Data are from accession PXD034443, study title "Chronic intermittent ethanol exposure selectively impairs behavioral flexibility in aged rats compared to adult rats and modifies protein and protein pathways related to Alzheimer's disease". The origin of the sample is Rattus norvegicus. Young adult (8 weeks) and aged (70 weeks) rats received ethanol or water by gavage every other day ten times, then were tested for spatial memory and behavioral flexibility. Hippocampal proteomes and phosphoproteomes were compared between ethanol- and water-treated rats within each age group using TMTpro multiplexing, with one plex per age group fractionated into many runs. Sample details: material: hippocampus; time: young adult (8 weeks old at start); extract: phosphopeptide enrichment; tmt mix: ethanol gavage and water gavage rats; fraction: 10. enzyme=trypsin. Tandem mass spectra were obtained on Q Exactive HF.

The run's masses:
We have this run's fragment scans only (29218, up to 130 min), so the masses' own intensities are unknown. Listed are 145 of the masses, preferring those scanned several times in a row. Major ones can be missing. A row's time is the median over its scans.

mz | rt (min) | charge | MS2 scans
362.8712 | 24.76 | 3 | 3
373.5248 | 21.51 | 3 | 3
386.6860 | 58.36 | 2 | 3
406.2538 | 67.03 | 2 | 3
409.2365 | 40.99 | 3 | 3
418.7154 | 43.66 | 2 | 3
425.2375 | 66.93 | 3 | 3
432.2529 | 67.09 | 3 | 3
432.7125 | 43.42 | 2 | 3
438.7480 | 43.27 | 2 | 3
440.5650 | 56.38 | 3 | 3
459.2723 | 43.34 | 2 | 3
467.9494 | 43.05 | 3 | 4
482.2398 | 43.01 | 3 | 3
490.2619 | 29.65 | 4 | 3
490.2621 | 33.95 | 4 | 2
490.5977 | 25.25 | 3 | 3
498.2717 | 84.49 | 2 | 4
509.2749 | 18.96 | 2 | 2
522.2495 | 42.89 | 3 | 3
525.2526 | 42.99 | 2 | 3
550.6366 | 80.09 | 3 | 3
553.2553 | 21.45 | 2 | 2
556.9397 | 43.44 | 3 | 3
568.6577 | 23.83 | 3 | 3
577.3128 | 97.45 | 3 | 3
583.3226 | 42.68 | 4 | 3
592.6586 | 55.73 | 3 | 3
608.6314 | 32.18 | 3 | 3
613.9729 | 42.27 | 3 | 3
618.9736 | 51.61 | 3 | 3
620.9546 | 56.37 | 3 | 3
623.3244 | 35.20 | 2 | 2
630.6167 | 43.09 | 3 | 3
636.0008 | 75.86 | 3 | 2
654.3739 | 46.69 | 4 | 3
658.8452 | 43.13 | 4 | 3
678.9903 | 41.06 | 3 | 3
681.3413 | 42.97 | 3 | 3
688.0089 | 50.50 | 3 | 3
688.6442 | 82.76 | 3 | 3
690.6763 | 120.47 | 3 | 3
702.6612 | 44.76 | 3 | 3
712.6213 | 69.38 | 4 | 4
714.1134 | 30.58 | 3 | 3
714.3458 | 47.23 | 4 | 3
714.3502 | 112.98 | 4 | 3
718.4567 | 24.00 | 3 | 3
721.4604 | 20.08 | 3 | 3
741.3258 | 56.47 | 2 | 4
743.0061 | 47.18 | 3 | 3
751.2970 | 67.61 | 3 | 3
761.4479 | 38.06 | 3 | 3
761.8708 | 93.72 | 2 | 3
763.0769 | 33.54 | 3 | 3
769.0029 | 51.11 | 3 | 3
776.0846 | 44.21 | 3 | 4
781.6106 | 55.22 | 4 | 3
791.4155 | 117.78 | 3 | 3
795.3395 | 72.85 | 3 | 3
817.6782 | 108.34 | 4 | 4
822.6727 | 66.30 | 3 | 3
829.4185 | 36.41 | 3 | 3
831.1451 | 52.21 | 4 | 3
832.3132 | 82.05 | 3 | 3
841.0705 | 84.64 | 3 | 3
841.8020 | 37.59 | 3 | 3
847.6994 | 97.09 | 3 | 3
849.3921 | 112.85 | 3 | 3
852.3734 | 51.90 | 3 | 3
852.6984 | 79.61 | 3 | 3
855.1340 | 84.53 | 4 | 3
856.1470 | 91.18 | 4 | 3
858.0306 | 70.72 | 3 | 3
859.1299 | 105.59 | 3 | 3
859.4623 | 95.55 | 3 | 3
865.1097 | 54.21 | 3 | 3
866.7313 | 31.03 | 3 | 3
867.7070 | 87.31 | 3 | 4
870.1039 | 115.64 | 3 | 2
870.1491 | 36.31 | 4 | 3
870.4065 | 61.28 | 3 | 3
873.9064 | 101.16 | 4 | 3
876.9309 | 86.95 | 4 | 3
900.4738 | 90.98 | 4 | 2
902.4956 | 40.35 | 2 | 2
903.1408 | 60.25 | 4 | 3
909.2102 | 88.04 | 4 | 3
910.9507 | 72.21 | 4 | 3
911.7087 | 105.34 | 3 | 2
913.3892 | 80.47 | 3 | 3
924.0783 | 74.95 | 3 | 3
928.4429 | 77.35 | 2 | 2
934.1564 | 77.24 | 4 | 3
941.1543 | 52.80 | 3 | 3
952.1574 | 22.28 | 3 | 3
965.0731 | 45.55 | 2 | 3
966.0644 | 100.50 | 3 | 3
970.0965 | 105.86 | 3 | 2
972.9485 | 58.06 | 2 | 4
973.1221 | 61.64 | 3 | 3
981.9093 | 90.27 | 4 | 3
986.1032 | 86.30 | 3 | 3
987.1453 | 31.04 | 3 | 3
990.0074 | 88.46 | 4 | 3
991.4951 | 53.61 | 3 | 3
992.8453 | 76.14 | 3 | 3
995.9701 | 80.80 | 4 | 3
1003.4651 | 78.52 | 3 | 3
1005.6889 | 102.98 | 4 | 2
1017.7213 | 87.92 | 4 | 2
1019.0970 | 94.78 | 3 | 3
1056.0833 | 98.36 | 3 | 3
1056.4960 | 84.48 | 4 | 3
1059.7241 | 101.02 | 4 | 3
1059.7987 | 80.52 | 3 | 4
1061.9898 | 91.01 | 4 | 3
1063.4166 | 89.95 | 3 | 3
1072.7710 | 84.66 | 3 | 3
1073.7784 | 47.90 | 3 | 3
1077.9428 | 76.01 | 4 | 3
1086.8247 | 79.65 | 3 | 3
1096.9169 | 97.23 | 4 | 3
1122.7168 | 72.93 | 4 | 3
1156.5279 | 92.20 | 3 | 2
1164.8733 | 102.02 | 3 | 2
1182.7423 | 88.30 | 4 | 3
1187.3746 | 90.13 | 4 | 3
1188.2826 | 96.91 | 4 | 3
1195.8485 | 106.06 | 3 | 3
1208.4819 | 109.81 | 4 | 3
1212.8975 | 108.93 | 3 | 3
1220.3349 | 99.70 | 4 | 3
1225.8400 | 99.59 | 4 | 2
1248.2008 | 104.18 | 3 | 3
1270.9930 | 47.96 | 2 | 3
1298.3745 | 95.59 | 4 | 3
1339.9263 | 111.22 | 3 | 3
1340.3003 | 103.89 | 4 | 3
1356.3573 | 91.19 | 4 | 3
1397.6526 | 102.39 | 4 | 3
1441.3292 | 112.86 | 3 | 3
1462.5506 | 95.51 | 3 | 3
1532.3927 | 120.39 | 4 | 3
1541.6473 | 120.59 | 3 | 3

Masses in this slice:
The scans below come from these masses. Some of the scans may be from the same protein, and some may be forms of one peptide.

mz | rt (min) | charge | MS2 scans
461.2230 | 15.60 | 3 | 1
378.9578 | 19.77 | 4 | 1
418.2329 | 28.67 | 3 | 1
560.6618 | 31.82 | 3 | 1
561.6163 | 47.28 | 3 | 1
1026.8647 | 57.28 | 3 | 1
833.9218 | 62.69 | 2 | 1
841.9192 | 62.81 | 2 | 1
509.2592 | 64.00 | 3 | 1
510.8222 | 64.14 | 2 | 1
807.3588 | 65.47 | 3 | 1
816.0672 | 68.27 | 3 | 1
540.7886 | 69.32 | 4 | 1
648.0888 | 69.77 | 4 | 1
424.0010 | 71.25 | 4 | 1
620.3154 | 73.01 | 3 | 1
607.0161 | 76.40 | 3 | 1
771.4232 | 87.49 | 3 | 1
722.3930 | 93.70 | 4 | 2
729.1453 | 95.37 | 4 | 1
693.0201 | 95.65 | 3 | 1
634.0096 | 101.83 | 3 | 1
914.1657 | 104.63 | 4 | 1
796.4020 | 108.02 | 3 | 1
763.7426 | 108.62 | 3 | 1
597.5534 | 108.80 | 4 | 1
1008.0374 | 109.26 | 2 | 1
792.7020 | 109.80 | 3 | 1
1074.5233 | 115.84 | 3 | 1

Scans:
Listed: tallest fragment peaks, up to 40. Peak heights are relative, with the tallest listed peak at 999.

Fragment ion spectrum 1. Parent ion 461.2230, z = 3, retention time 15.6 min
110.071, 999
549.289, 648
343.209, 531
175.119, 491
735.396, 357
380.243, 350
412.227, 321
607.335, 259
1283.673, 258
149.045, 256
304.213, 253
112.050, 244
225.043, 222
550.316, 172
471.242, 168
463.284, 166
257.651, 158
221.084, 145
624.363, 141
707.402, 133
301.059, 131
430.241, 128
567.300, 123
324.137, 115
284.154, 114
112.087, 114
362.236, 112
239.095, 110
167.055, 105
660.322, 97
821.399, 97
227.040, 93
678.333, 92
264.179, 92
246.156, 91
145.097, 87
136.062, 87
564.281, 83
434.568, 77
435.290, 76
Potential peptides: {"(+304.21)-GTSGQHS(+79.97)PAR": "confident"}
Protein: Coiled-coil domain containing 92 (Ccdc92, A0ABK0LGU1)
Fragment matches:
110.07: imm(H)
112.09: imm(R-NH3)
175.12: y1
246.16: y2
324.14: y5++
343.21: y3
362.24: b1
412.23: y4-H3PO4
435.29: a2
463.28: b2
471.24: b7-H3PO4++
549.29: y5-H3PO4
550.32: b3
607.34: b4
707.40: a5
735.40: b5
821.40: y8-H3PO4

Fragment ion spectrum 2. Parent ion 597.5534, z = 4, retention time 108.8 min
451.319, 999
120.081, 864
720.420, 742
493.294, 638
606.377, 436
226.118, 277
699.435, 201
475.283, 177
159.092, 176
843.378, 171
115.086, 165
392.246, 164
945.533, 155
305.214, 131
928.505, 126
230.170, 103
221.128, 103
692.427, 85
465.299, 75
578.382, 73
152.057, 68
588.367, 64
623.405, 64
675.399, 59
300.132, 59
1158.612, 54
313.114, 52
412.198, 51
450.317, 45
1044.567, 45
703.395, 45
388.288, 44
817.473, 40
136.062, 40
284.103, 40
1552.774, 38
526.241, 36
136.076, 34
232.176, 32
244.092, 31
Potential peptides: {"(+304.21)-STLNPQWNES(+79.97)FTFK(+304.21)": "confident"}
Protein: Protein kinase C alpha type (Prkca, P05696)
Fragment matches:
120.08: imm(F)
159.09: imm(W)
226.12: PQ internal
244.09: NE internal
305.21: whole tag
392.25: b1
412.20: PQW internal
451.32: y1
465.30: a2
475.28: b2-H2O
493.29: b2
526.24: NPQW internal
578.38: a3
588.37: b3-H2O
606.38: b3
692.43: a4
699.44: y3
703.40: b4-NH3
720.42: b4
817.47: b5
928.51: b6-NH3
945.53: b6
1044.57: y6-H3PO4
1158.61: y7-H3PO4

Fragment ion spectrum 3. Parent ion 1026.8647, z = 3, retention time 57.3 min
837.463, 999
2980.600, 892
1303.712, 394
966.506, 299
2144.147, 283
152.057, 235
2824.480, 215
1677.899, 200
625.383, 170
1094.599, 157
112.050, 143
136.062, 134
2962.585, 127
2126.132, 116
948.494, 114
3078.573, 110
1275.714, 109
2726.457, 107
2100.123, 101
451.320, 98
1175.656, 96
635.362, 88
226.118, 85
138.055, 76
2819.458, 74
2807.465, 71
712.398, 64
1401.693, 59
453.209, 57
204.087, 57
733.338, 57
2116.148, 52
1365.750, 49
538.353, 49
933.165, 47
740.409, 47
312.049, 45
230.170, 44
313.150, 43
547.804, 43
Potential peptides: no confident match

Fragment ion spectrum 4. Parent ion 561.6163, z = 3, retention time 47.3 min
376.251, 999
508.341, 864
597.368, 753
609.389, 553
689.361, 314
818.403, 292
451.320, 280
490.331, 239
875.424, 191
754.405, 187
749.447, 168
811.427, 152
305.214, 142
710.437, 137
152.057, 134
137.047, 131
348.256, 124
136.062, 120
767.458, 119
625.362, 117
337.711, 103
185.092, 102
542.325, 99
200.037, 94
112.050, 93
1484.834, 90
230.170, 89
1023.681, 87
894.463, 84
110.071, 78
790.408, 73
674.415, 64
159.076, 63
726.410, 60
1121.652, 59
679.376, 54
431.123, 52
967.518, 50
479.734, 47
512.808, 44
Potential peptides: {"(+304.21)-APS(+79.97)M(+15.99)EGTTGK(+304.21)": "confident"}
Protein: Disks large-associated protein 4 (Dlgap4, P97839)
Fragment matches:
159.08: GT internal
305.21: whole tag
348.26: a1
376.25: b1
451.32: y1
490.33: y2-H2O
508.34: y2
542.33: b3-H3PO4
609.39: y3
689.36: b4-H3PO4
710.44: y4
749.45: y5-H2O
767.46: y5
818.40: b5-H3PO4
875.42: b6-H3PO4

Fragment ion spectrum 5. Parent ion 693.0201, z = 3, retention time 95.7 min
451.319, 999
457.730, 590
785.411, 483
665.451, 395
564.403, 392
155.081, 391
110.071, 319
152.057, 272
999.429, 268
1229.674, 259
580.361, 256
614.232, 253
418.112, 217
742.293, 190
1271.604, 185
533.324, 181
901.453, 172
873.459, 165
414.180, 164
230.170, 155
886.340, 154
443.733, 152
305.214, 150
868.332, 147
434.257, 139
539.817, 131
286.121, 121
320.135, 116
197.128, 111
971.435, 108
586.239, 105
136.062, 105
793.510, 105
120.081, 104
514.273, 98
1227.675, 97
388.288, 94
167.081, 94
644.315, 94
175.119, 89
Potential peptides: {"(+42.01)-AHS(+79.97)PVQSGLPGMQTLK(+304.21)": "confident"}
Protein: Serine/threonine-protein kinase 24 (Stk24, B0LT89)
Fragment matches:
110.07: imm(H)
155.08: PG internal
197.13: PV internal
286.12: PGM internal
305.21: whole tag
320.14: b3-H3PO4
414.18: PGMQ internal
418.11: b3
451.32: y1
539.82: y7++
564.40: y2
586.24: a5
614.23: b5
644.32: b6-H3PO4
665.45: y3
742.29: b6
793.51: y4
868.33: b8-H2O
886.34: b8
901.45: b9-H3PO4
971.44: a9
999.43: b9

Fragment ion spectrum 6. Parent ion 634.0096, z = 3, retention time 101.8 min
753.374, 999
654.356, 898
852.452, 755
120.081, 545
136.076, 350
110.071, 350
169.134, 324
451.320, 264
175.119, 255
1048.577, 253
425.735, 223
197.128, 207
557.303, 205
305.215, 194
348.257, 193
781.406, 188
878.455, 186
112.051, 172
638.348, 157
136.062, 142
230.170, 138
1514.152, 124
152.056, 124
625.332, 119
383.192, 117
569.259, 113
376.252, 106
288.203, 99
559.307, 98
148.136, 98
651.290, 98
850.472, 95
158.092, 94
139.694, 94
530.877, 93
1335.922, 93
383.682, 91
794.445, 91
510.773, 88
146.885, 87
Potential peptides: {"(+304.21)-AFDDVPVVQIYSSR": "confident"}
Protein: Cytoplasmic linker associated protein 1 (Clasp1, A0A1B0GWM1)
Fragment matches:
120.08: imm(F)
136.08: imm(Y)
158.09: y1-NH3
169.13: VP-CO internal
175.12: y1
197.13: VP internal
305.22: whole tag
348.26: a1
376.25: b1
625.33: y5
638.35: b3
753.37: b4
852.45: b5
1048.58: b7

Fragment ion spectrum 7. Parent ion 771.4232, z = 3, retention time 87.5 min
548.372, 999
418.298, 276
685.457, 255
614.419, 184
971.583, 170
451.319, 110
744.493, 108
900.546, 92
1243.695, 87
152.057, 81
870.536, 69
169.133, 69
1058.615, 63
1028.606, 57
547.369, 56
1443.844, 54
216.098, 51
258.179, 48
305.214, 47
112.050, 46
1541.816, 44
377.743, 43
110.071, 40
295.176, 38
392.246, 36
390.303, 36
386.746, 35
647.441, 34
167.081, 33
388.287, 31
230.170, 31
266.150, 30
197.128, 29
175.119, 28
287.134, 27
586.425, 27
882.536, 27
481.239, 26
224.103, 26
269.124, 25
Potential peptides: {"(+304.21)-LPVASQASQGTGS(+79.97)PVPK(+304.21)": "confident"}
Protein: YEATS domain-containing protein 2 (Yeats2, A6JSC0)
Fragment matches:
169.13: PV-CO internal
197.13: PV internal
216.10: SQ internal
269.12: ASQ-H2O internal
287.13: ASQ internal
305.21: whole tag
390.30: a1
418.30: b1
451.32: y1
548.37: y2
586.43: a3
614.42: b3
647.44: y3
685.46: b4
744.49: y4
870.54: y6-H3PO4
882.54: b6-H2O
900.55: b6
971.58: b7
1028.61: y8-H3PO4
1058.62: b8
1243.70: b10

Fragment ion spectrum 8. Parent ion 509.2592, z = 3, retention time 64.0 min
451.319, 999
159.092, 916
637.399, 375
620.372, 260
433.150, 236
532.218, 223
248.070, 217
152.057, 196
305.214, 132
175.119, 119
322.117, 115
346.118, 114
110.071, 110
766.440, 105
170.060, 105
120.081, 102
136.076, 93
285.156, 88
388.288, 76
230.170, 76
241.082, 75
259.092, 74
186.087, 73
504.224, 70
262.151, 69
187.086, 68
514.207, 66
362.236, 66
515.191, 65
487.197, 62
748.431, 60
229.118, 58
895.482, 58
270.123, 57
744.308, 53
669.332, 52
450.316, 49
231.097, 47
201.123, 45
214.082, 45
Potential peptides: {"SC(+57.02)GQVVEEWK(+304.21)": "confident"}
Protein: Sodium/potassium-transporting ATPase subunit beta-2 (Atp1b2, P13638)
Fragment matches:
159.09: imm(W)
186.09: GQ internal
201.12: VE-CO internal
229.12: VE internal
231.10: EE-CO internal
241.08: EE-H2O internal
248.07: b2
259.09: EE internal
285.16: GQV internal
305.21: whole tag
346.12: C(+57.02)GQ internal
433.15: b4
451.32: y1
504.22: a5
514.21: b5-H2O
515.19: b5-NH3
532.22: b5
620.37: y2-NH3
637.40: y2
748.43: y3-H2O
766.44: y3
895.48: y4

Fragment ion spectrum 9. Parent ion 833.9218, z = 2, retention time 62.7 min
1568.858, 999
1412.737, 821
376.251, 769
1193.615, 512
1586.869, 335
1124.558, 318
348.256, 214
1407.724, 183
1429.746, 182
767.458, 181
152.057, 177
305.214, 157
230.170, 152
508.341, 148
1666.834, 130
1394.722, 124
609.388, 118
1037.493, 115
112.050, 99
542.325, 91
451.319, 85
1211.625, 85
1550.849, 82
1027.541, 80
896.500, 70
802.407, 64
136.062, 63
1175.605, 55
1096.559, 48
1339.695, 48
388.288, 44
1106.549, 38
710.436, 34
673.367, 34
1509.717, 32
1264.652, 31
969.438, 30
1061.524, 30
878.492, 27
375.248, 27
Relative to scan 4, this peptide measures about 16.00 Da lighter. The peaks in common include that scan's b1, y1, y2, y3, y4 and y5.
Potential peptides: {"(+304.21)-APS(+79.97)MEGTTGK(+304.21)": "confident"}
Protein: Disks large-associated protein 4 (Dlgap4, P97839)
Fragment matches:
305.21: whole tag
348.26: a1
376.25: b1
451.32: y1
508.34: y2
542.33: b3-H3PO4
609.39: y3
673.37: b4-H3PO4
710.44: y4
767.46: y5
802.41: b5-H3PO4
878.49: y6-H2O
896.50: y6
1027.54: y7
1061.52: b8-H3PO4
1096.56: y8-H3PO4
1193.62: y9-H3PO4
1666.83: precursor

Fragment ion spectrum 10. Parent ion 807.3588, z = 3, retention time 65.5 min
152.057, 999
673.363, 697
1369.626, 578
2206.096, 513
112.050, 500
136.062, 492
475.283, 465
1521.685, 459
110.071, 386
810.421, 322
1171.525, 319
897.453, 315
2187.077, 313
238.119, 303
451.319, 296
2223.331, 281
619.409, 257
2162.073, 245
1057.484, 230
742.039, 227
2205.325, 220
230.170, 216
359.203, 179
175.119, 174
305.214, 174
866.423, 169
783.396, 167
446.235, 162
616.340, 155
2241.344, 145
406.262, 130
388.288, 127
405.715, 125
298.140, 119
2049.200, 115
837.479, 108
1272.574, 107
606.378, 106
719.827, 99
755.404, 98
Potential peptides: {"(+304.21)-TS(+79.97)PLTS(+79.97)PTNC(+57.02)SHGGLSPSR": "confident"}
Protein: a variant or close relative of Cytoplasmic linker associated protein 1 (Clasp1, A0A1B0GWM1)
Fragment matches:
110.07: imm(H)
175.12: y1
305.21: whole tag
359.20: y3
405.72: y8++
406.26: b1
446.24: y4
475.28: b2-H3PO4
616.34: y6
673.36: y7
719.83: y14-H3PO4++
755.40: a4
783.40: b4
810.42: y8
897.45: y9
1057.48: y10
1171.53: y11
1272.57: y12
1369.63: y13

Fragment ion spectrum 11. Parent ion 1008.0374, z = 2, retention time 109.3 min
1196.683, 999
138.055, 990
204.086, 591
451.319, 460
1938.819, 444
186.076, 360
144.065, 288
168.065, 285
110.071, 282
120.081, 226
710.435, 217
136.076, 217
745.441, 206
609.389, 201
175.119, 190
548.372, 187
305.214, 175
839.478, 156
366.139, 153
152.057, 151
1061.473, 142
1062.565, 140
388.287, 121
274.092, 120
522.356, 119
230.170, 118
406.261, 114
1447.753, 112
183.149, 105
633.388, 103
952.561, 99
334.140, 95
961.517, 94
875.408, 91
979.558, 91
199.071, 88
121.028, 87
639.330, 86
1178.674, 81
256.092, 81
Potential peptides: {"EFADSLGVPFLETSAK(+304.21)": "fairly confident"}
Protein: a variant or close relative of Ras-related protein Rab-1A (Rab1A, Q6NYB7)
Fragment matches:
120.08: imm(F)
305.21: whole tag
334.14: FAD internal
451.32: y1
522.36: y2
609.39: y3
710.44: y4
839.48: y5
952.56: y6
1178.67: y8-H2O
1196.68: y8

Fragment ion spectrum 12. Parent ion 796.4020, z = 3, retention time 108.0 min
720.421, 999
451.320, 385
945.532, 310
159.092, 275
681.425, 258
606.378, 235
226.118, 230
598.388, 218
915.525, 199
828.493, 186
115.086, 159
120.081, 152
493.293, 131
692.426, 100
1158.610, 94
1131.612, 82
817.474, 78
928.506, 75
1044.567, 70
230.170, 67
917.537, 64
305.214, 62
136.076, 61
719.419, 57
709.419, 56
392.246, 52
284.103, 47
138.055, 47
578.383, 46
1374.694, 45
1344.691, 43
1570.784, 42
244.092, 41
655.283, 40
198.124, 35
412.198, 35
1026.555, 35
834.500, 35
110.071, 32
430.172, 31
The same neutral mass as scan 2, at another charge. A modification may sit on another residue here, which would move the fragments between the two sites. Recurring here: that scan's b1, b2, b3, b4, b5, b6 and y1.
Potential peptides: {"(+304.21)-STLNPQWNESFT(+79.97)FK(+304.21)": "confident"}
Protein: Protein kinase C alpha type (Prkca, P05696)
Fragment matches:
120.08: imm(F)
159.09: imm(W)
198.12: PQ-CO internal
226.12: PQ internal
244.09: NE internal
305.21: whole tag
392.25: b1
412.20: PQW internal
430.17: WNE internal
451.32: y1
493.29: b2
578.38: a3
598.39: y2
606.38: b3
655.28: PQWNE internal
681.43: y3-H3PO4
692.43: a4
720.42: b4
817.47: b5
828.49: y4-H3PO4
915.53: y5-H3PO4
917.54: a6
928.51: b6-NH3
945.53: b6
1044.57: y6-H3PO4
1131.61: b7
1158.61: y7-H3PO4
1344.69: y8-H3PO4
1374.69: b9

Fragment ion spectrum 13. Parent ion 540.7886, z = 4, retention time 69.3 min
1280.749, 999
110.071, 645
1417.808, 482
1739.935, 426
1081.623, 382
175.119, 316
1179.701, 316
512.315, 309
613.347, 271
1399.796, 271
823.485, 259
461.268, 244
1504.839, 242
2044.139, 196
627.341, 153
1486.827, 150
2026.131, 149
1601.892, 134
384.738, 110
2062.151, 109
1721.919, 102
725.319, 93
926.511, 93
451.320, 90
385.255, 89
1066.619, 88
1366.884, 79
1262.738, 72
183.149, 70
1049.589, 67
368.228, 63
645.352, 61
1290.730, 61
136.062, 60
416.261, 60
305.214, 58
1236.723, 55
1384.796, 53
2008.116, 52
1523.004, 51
Potential peptides: {"(+304.21)-SS(+79.97)PSHTISRPIPMPIR": "tentative", "(+304.21)-S(+79.97)SPSHTISRPIPMPIR": "tentative"}
Protein: Dystrobrevin, alpha (Dtna, A0A8I6AQU5)
Fragment matches for the leading candidate:
110.07: imm(H)
175.12: y1
305.21: whole tag
368.23: y3-NH3
385.26: y3
461.27: b2-H3PO4
613.35: y5
645.35: b4-H3PO4
725.32: b4-H2O
823.49: y7
1049.59: y9-NH3
1066.62: y9
1179.70: y10
1262.74: y11-H2O
1280.75: y11
1399.80: y12-H2O
1417.81: y12
1486.83: y13-H2O
1504.84: y13
1601.89: y14

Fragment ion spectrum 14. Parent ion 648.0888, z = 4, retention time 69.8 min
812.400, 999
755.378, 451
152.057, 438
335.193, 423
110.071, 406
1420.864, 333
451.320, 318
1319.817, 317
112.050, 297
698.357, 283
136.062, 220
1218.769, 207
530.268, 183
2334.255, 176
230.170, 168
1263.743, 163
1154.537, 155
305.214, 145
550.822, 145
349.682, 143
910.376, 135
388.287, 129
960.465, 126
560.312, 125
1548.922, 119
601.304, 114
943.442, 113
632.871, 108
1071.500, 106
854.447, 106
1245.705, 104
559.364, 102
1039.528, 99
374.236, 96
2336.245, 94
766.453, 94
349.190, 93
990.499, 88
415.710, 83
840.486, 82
Potential peptides: {"(+304.21)-S(+79.97)WHDMQTTTAYK(+304.21)K(+304.21)": "confident"}
Protein: TPD52 like 1 (Tpd52l1, A0A8I6G8U7)
Fragment matches:
110.07: imm(H)
305.21: whole tag
349.19: b3-H3PO4++
451.32: y1
559.36: y4++
560.31: b2-H3PO4
766.45: y8-NH3++
812.40: b4-H3PO4
840.49: y9++
910.38: b4
943.44: b5-H3PO4
1071.50: b6-H3PO4
1218.77: y5
1319.82: y6
1420.86: y7
1548.92: y8

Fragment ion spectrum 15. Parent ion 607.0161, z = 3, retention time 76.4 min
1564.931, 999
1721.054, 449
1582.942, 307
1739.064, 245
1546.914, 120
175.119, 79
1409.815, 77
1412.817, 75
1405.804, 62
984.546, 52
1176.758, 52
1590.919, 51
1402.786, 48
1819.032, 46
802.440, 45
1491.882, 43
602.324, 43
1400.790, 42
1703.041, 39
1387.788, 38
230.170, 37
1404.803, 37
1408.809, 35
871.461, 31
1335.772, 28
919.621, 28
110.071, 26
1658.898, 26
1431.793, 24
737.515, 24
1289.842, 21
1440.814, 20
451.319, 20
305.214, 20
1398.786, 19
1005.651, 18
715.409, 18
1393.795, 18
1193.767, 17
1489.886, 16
Potential peptides: {"(+304.21)-K(+304.21)LS(+79.97)SIGIQER": "fairly confident"}
Protein: a variant or close relative of Disks large-associated protein 4 (Dlgap4, P97839)
Fragment matches:
175.12: y1
305.21: whole tag
602.32: y5
715.41: y6
737.52: b1
802.44: y7
871.46: y8-H3PO4
919.62: b3-H3PO4
984.55: y9-H3PO4
1176.76: b6-H3PO4
1289.84: b7-H3PO4
1819.03: precursor

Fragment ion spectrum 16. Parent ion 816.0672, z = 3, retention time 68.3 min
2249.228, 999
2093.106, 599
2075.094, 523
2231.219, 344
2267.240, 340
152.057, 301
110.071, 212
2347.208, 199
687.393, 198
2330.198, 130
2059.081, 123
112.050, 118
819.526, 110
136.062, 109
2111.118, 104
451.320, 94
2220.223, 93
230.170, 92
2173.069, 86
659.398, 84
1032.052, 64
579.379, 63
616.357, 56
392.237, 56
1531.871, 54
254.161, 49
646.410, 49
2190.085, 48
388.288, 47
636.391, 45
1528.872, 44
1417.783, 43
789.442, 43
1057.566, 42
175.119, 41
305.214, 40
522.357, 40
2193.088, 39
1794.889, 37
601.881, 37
Potential peptides: {"(+304.21)-SS(+79.97)SSSQES(+79.97)LNRPLSAK(+304.21)": "doubtful", "(+304.21)-SSS(+79.97)SSQES(+79.97)LNRPLSAK(+304.21)": "doubtful", "(+304.21)-S(+79.97)SSSSQES(+79.97)LNRPLSAK(+304.21)": "doubtful", "(+304.21)-SSSSS(+79.97)QES(+79.97)LNRPLSAK(+304.21)": "doubtful"}
Protein: Cytoplasmic linker associated protein 1 (Clasp1, A0A1B0GWM1), if the peptide is right
Fragment matches for the leading candidate:
305.21: whole tag
451.32: y1
522.36: y2
601.88: y8++
636.39: y9-H3PO4++
819.53: y5
1528.87: y11-H3PO4

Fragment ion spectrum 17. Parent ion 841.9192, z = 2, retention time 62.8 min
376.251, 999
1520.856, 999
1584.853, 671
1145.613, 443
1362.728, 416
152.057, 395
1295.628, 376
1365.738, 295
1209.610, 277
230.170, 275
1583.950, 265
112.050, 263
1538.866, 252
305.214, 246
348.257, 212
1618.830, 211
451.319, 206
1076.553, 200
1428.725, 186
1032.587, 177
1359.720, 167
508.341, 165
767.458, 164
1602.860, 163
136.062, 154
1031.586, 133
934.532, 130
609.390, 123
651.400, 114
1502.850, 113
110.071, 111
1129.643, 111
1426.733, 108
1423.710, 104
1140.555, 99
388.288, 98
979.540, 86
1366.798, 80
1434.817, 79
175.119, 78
Same neutral mass as scan 4, at another charge, but 16 min later. The peaks in common include scan 4's b1, y1, y2, y3 and y5.
Potential peptides: {"(+304.21)-APS(+79.97)M(+15.99)EGTTGK(+304.21)": "confident"}
Protein: Disks large-associated protein 4 (Dlgap4, P97839)
Fragment matches:
305.21: whole tag
348.26: a1
376.25: b1
451.32: y1
508.34: y2
609.39: y3
767.46: y5
979.54: y7-CH4SO
1209.61: y9-H3PO4

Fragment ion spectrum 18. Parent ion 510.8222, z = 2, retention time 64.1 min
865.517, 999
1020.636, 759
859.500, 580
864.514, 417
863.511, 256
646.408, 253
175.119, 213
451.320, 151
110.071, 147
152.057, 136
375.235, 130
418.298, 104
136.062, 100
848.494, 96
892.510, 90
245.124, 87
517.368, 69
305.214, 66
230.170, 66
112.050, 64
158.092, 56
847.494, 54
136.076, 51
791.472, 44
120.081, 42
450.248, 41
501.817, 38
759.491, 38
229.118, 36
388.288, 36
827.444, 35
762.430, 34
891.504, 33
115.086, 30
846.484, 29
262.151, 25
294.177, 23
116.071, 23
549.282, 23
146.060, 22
Potential peptides: no reliable match

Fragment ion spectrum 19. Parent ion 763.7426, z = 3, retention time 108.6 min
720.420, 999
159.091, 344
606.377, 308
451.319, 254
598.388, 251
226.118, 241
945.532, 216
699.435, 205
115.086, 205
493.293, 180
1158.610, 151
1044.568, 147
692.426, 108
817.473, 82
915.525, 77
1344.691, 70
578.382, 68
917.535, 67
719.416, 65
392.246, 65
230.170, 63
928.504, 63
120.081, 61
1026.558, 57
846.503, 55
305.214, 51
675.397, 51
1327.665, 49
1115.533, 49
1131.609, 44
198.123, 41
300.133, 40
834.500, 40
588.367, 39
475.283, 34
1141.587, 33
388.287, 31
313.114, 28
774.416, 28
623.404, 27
Against scan 12, the neutral mass is about 97.98 Da lighter. Recurring here: that scan's b2, b3, b4, b5, b6, b7, y1 and y2.
Potential peptides: {"(+304.21)-STLNPQWNES(-18.01)FTFK(+304.21)": "fairly confident"}
Protein: Protein kinase C alpha type (Prkca, P05696)
Fragment matches:
120.08: imm(F)
159.09: imm(W)
198.12: PQ-CO internal
226.12: PQ internal
305.21: whole tag
313.11: NES(-18.01) internal
392.25: b1
451.32: y1
475.28: b2-H2O
493.29: b2
578.38: a3
588.37: b3-H2O
598.39: y2
606.38: b3
692.43: a4
699.44: y3
720.42: b4
817.47: b5
846.50: y4
915.53: y5
917.54: a6
928.50: b6-NH3
945.53: b6
1026.56: y6-H2O
1044.57: y6
1131.61: b7
1141.59: y7-NH3
1158.61: y7
1327.67: y8-NH3
1344.69: y8

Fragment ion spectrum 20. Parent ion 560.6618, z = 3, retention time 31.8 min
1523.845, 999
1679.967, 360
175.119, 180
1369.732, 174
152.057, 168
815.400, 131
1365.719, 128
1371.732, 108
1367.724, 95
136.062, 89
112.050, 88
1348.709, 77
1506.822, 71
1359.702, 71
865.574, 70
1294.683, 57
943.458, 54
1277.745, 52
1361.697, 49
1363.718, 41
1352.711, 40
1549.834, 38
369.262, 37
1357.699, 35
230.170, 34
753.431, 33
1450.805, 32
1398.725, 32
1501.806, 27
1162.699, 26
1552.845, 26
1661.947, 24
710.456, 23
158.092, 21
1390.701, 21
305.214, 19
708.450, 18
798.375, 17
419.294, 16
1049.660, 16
Potential peptides: {"(+304.21)-K(+304.21)QPSNNLDR": "confident"}
Protein: Protein kinase C alpha type (Prkca, P05696)
Fragment matches:
158.09: y1-NH3
175.12: y1
305.21: whole tag
369.26: b1++
753.43: b8++
798.38: y7-NH3
815.40: y7
865.57: b2
943.46: y8
1049.66: b4
1277.75: b6
1679.97: precursor

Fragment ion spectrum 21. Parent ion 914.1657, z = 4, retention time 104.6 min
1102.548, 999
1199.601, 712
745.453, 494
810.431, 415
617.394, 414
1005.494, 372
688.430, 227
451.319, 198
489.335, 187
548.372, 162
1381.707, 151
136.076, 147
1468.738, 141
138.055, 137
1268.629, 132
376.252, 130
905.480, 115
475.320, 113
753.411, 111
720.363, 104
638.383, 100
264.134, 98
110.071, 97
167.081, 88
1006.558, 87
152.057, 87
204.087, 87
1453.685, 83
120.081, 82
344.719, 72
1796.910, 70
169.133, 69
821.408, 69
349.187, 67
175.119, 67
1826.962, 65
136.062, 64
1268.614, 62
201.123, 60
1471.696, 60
Potential peptides: {"(+304.21)-AIQAGC(+57.02)S(+79.97)QEEDSVSLQSLS(+79.97)PPPSTGSLSNSR": "leaning", "(+304.21)-AIQAGC(+57.02)SQEEDS(+79.97)VSLQSLS(+79.97)PPPSTGSLSNSR": "doubtful", "(+304.21)-AIQAGC(+57.02)SQEEDSVS(+79.97)LQSLS(+79.97)PPPSTGSLSNSR": "doubtful"}
Protein: Disks large-associated protein 4 (Dlgap4, P97839)
Fragment matches for the leading candidate:
175.12: y1
201.12: SL internal
376.25: b1
489.34: b2
617.39: b3
688.43: b4
720.36: y7
745.45: b5
821.41: y8
905.48: b6
1005.49: y10
1102.55: y11
1199.60: y12
1268.63: y13-H3PO4
1381.71: y14-H3PO4
1468.74: y15-H3PO4
1796.91: y18-H3PO4

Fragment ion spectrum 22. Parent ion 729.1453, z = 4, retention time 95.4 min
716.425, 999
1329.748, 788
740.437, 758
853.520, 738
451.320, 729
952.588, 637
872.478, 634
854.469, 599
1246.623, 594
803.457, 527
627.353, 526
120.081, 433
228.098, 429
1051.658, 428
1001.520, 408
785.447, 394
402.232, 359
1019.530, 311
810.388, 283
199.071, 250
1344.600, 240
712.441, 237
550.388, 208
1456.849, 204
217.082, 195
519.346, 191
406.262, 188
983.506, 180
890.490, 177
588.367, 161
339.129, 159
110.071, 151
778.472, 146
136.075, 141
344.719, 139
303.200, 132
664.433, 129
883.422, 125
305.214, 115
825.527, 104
Potential peptides: {"(+304.21)-GAHGIIVVYDVTDQESFNNVK(+304.21)": "confident"}
Protein: Ras-related protein Rab-1A (Rab1A, Q6NYB7)
Fragment matches:
110.07: imm(H)
120.08: imm(F)
136.08: imm(Y)
199.07: TD-H2O internal
217.08: TD internal
305.21: whole tag
451.32: y1
550.39: y2
627.35: b4
664.43: y3
712.44: a5
740.44: b5
778.47: y4
825.53: a6
853.52: b6
952.59: b7
1051.66: b8
1329.75: b10

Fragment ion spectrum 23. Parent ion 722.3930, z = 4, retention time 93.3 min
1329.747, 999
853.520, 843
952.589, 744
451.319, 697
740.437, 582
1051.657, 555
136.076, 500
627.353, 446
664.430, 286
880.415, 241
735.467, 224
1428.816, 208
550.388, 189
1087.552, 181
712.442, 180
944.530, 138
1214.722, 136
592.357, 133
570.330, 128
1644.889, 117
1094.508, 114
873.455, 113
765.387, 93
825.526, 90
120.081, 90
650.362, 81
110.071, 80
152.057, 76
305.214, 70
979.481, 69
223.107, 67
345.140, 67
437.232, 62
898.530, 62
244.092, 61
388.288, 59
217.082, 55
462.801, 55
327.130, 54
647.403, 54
Potential peptides: {"(+304.21)-GAHGIIVVYDVTDQESYANVK(+304.21)": "confident"}
Protein: a variant or close relative of Ras-related protein Rab-1A (Rab1A, Q6NYB7)
Fragment matches:
110.07: imm(H)
136.08: imm(Y)
217.08: TD internal
244.09: DQ internal
305.21: whole tag
327.13: TDQ-H2O internal
345.14: TDQ internal
451.32: y1
550.39: y2
570.33: b3
627.35: b4
647.40: y3-NH3
664.43: y3
712.44: a5
735.47: y4
740.44: b5
825.53: a6
853.52: b6
898.53: y5
952.59: b7
1051.66: b8
1214.72: b9
1329.75: b10
1428.82: b11
1644.89: b13

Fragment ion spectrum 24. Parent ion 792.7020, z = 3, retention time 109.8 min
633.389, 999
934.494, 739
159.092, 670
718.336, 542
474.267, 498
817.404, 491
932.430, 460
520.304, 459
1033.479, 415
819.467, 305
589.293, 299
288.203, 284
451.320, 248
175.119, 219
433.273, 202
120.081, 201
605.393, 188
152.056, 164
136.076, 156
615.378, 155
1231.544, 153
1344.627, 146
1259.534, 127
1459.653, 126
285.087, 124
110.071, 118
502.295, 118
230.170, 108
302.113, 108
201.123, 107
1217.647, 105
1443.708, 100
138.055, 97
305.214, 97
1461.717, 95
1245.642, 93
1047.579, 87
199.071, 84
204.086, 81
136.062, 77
Potential peptides: {"(+304.21)-QSLWDLS(+79.97)ETDVEDGEIR": "confident"}
Protein: Delayed-rectifier potassium channel regulatory subunit KCNS2 (Kcns2, Q9ER26)
Fragment matches:
159.09: imm(W)
175.12: y1
201.12: SL internal
288.20: y2
302.11: WD internal
305.21: whole tag
433.27: b1
474.27: y4
502.30: b2-H2O
520.30: b2
589.29: y5
605.39: a3
615.38: b3-H2O
633.39: b3
718.34: y6
817.40: y7
819.47: b4
932.43: y8
934.49: b5
1033.48: y9
1047.58: b6
1231.54: y11-H3PO4
1245.64: b8-H3PO4
1344.63: y12-H3PO4
1459.65: y13-H3PO4
1461.72: b10-H3PO4

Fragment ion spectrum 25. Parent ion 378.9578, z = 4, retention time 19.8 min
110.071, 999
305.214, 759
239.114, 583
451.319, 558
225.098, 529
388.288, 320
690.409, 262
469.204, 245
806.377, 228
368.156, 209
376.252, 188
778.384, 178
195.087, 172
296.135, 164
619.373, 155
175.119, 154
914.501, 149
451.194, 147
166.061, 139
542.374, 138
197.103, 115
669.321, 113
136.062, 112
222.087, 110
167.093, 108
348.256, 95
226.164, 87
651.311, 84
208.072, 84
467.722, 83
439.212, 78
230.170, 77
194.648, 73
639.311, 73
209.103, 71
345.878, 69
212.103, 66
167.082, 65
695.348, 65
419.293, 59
Potential peptides: {"THETLSHAGQK(+304.21)": "confident"}
Protein: TPD52 like 1 (Tpd52l1, A0A8I6G8U7)
Fragment matches:
110.07: imm(H)
197.10: SH-CO internal
209.10: HA internal
225.10: SH internal
226.16: y1++
239.11: b2
296.14: SHA internal
305.21: whole tag
368.16: b3
439.21: b8++
451.19: b4-H2O
451.32: y1
467.72: b9++
469.20: b4
619.37: y3-NH3
651.31: b6-H2O
669.32: b6
690.41: y4-NH3
778.38: a7
806.38: b7
914.50: y6-NH3

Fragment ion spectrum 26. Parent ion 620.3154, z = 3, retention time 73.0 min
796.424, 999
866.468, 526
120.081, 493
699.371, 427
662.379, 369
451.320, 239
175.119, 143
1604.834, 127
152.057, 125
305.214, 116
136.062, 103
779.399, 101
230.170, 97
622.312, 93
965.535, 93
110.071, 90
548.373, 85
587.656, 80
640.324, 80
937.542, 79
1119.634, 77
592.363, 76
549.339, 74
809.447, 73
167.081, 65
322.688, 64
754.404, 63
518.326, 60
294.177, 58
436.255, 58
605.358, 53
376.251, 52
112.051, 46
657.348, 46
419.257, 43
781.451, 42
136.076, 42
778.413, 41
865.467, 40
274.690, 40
Potential peptides: {"(+304.21)-GGVSGFGVPPAS(+79.97)MRR": "confident"}
Protein: Derlin (LOC120094610, A0ABK0LU34)
Fragment matches:
120.08: imm(F)
175.12: y1
305.21: whole tag
419.26: b2
518.33: b3
587.66: precursor-H3PO4+++
605.36: b4
662.38: b5
699.37: y6-H3PO4
781.45: a6
796.42: y7-H3PO4
809.45: b6
866.47: b7
937.54: a8
965.54: b8

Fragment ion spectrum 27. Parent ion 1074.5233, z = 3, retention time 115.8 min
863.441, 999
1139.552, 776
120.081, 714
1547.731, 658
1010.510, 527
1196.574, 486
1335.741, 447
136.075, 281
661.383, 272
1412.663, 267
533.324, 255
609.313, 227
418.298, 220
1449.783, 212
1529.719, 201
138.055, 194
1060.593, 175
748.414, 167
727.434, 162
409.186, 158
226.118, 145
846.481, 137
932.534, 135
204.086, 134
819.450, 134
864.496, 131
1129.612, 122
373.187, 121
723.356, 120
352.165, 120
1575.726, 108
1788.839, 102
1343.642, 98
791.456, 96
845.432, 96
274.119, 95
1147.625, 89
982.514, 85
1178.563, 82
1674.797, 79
Potential peptides: {"(+304.21)-IDQSDFEGFS(+79.97)YVNPQFVHPILQSAV": "confident"}
Protein: Protein kinase C alpha type (Prkca, P05696)
Fragment matches:
120.08: imm(F)
136.08: imm(Y)
226.12: PQ internal
373.19: PQF internal
418.30: b1
533.32: b2
609.31: PQFVH internal
661.38: b3
727.43: y7
748.41: b4
845.43: b5-H2O
846.48: y8-H2O
863.44: b5
864.50: y8
982.51: a6
1010.51: b6
1139.55: b7
1178.56: b8-H2O
1196.57: b8
1335.74: y12
1343.64: b9
1412.66: b10-H3PO4
1449.78: y13
1575.73: b11-H3PO4
1674.80: b12-H3PO4
1788.84: b13-H3PO4

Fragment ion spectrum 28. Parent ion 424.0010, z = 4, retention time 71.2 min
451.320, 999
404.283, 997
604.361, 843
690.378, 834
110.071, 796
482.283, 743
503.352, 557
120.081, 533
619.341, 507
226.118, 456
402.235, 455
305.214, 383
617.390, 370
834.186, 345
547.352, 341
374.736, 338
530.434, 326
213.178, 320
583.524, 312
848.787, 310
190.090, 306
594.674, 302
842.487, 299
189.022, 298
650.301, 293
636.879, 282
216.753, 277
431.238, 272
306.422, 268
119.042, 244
Potential peptides: {"(+304.21)-VVNVSSLAHHLGR": "confident"}
Protein: NADP-retinol dehydrogenase (Rdh11, Q6TUD3)
Fragment matches:
110.07: imm(H)
305.21: whole tag
402.24: y7++
404.28: b1
482.28: y4
503.35: b2
617.39: b3
619.34: y5
690.38: y6

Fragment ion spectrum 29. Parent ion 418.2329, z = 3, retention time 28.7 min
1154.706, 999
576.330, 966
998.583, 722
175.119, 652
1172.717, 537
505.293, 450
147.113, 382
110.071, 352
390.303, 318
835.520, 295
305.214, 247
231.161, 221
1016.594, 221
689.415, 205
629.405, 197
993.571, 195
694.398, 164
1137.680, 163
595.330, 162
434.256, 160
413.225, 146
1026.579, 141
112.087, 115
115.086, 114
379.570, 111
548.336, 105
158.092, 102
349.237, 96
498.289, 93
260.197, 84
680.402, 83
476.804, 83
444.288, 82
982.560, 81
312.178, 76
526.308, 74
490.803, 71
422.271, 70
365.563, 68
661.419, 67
Potential peptides: {"(+304.21)-RVS(+79.97)LTHR": "confident"}
Protein: Protein phosphatase 1 regulatory subunit 16A (Ppp1r16a, A6HSC4)
Fragment matches:
110.07: imm(H)
112.09: imm(R-NH3)
158.09: y1-NH3
175.12: y1
231.16: b1++
305.21: whole tag
312.18: y2
413.23: y3
422.27: b5-H3PO4++
490.80: b6-H3PO4++
526.31: y4
595.33: y5-H3PO4
629.41: b3-H3PO4
694.40: y6-H3PO4

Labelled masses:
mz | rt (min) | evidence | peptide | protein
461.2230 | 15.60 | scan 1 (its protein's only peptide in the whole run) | (+304.21)-GTSGQHS(+79.97)PAR | Ccdc92 (rests on one peptide)
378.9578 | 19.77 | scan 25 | THETLSHAGQK(+304.21) | Tpd52l1
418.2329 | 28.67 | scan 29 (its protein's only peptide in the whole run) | (+304.21)-RVS(+79.97)LTHR | Ppp1r16a (rests on one peptide)
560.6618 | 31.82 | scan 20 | (+304.21)-K(+304.21)QPSNNLDR | Prkca
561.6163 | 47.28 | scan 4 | (+304.21)-APS(+79.97)M(+15.99)EGTTGK(+304.21) | Dlgap4
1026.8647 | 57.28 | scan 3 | no label | -
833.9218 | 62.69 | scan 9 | (+304.21)-APS(+79.97)MEGTTGK(+304.21) | Dlgap4
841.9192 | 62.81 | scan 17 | (+304.21)-APS(+79.97)M(+15.99)EGTTGK(+304.21) | Dlgap4
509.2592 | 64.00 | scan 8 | SC(+57.02)GQVVEEWK(+304.21) | Atp1b2
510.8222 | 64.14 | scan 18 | no label | -
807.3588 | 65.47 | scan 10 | (+304.21)-TS(+79.97)PLTS(+79.97)PTNC(+57.02)SHGGLSPSR | a variant or close relative of Clasp1
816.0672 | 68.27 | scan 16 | (+304.21)-SS(+79.97)SSSQES(+79.97)LNRPLSAK(+304.21) (only a guess) | Clasp1, if the peptide is right
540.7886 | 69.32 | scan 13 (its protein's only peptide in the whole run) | (+304.21)-SS(+79.97)PSHTISRPIPMPIR (site uncertain) | Dtna (rests on one peptide)
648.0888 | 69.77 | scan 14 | (+304.21)-S(+79.97)WHDMQTTTAYK(+304.21)K(+304.21) | Tpd52l1
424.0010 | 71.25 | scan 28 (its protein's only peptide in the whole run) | (+304.21)-VVNVSSLAHHLGR | Rdh11 (rests on one peptide)
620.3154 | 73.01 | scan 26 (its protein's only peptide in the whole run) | (+304.21)-GGVSGFGVPPAS(+79.97)MRR | Derlin (A0ABK0LU34) (rests on one peptide)
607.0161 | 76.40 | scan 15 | (+304.21)-K(+304.21)LS(+79.97)SIGIQER | a variant or close relative of Dlgap4
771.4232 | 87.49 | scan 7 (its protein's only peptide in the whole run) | (+304.21)-LPVASQASQGTGS(+79.97)PVPK(+304.21) | Yeats2 (rests on one peptide)
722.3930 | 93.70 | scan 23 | (+304.21)-GAHGIIVVYDVTDQESYANVK(+304.21) | a variant or close relative of Rab1A
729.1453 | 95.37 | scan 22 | (+304.21)-GAHGIIVVYDVTDQESFNNVK(+304.21) | Rab1A
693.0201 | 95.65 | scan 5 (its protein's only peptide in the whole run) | (+42.01)-AHS(+79.97)PVQSGLPGMQTLK(+304.21) | Stk24 (rests on one peptide)
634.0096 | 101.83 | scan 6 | (+304.21)-AFDDVPVVQIYSSR | Clasp1
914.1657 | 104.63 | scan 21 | (+304.21)-AIQAGC(+57.02)S(+79.97)QEEDSVSLQSLS(+79.97)PPPSTGSLSNSR (site uncertain) | Dlgap4
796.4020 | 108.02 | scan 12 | (+304.21)-STLNPQWNESFT(+79.97)FK(+304.21) | Prkca
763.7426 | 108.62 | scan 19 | (+304.21)-STLNPQWNES(-18.01)FTFK(+304.21) | Prkca
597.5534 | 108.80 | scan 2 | (+304.21)-STLNPQWNES(+79.97)FTFK(+304.21) | Prkca
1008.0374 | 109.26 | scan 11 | EFADSLGVPFLETSAK(+304.21) | a variant or close relative of Rab1A
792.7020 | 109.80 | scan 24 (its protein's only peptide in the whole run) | (+304.21)-QSLWDLS(+79.97)ETDVEDGEIR | Kcns2 (rests on one peptide)
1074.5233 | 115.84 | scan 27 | (+304.21)-IDQSDFEGFS(+79.97)YVNPQFVHPILQSAV | Prkca

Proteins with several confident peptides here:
- Scans 2, 12, 19, 20 and 27: 3 peptides of Protein kinase C alpha type (Prkca, P05696). These scans cover residues 217-230, 325-333 and 648-672 of its 672 residues.
- Scans 4, 9, 15, 17 and 21: 3 peptides of Disks large-associated protein 4 (Dlgap4, P97839) or of its close relatives.
- Scans 6 and 10: 2 peptides of Cytoplasmic linker associated protein 1 (Clasp1, A0A1B0GWM1) or of its close relatives. Scan 16 may belong here too.
- Scans 11, 22 and 23: 3 peptides of Ras-related protein Rab-1A (Rab1A, Q6NYB7) or of its close relatives.
- Scans 14 and 25: 2 peptides of TPD52 like 1 (Tpd52l1, A0A8I6G8U7). These scans cover residues 86-109 of its 209 residues.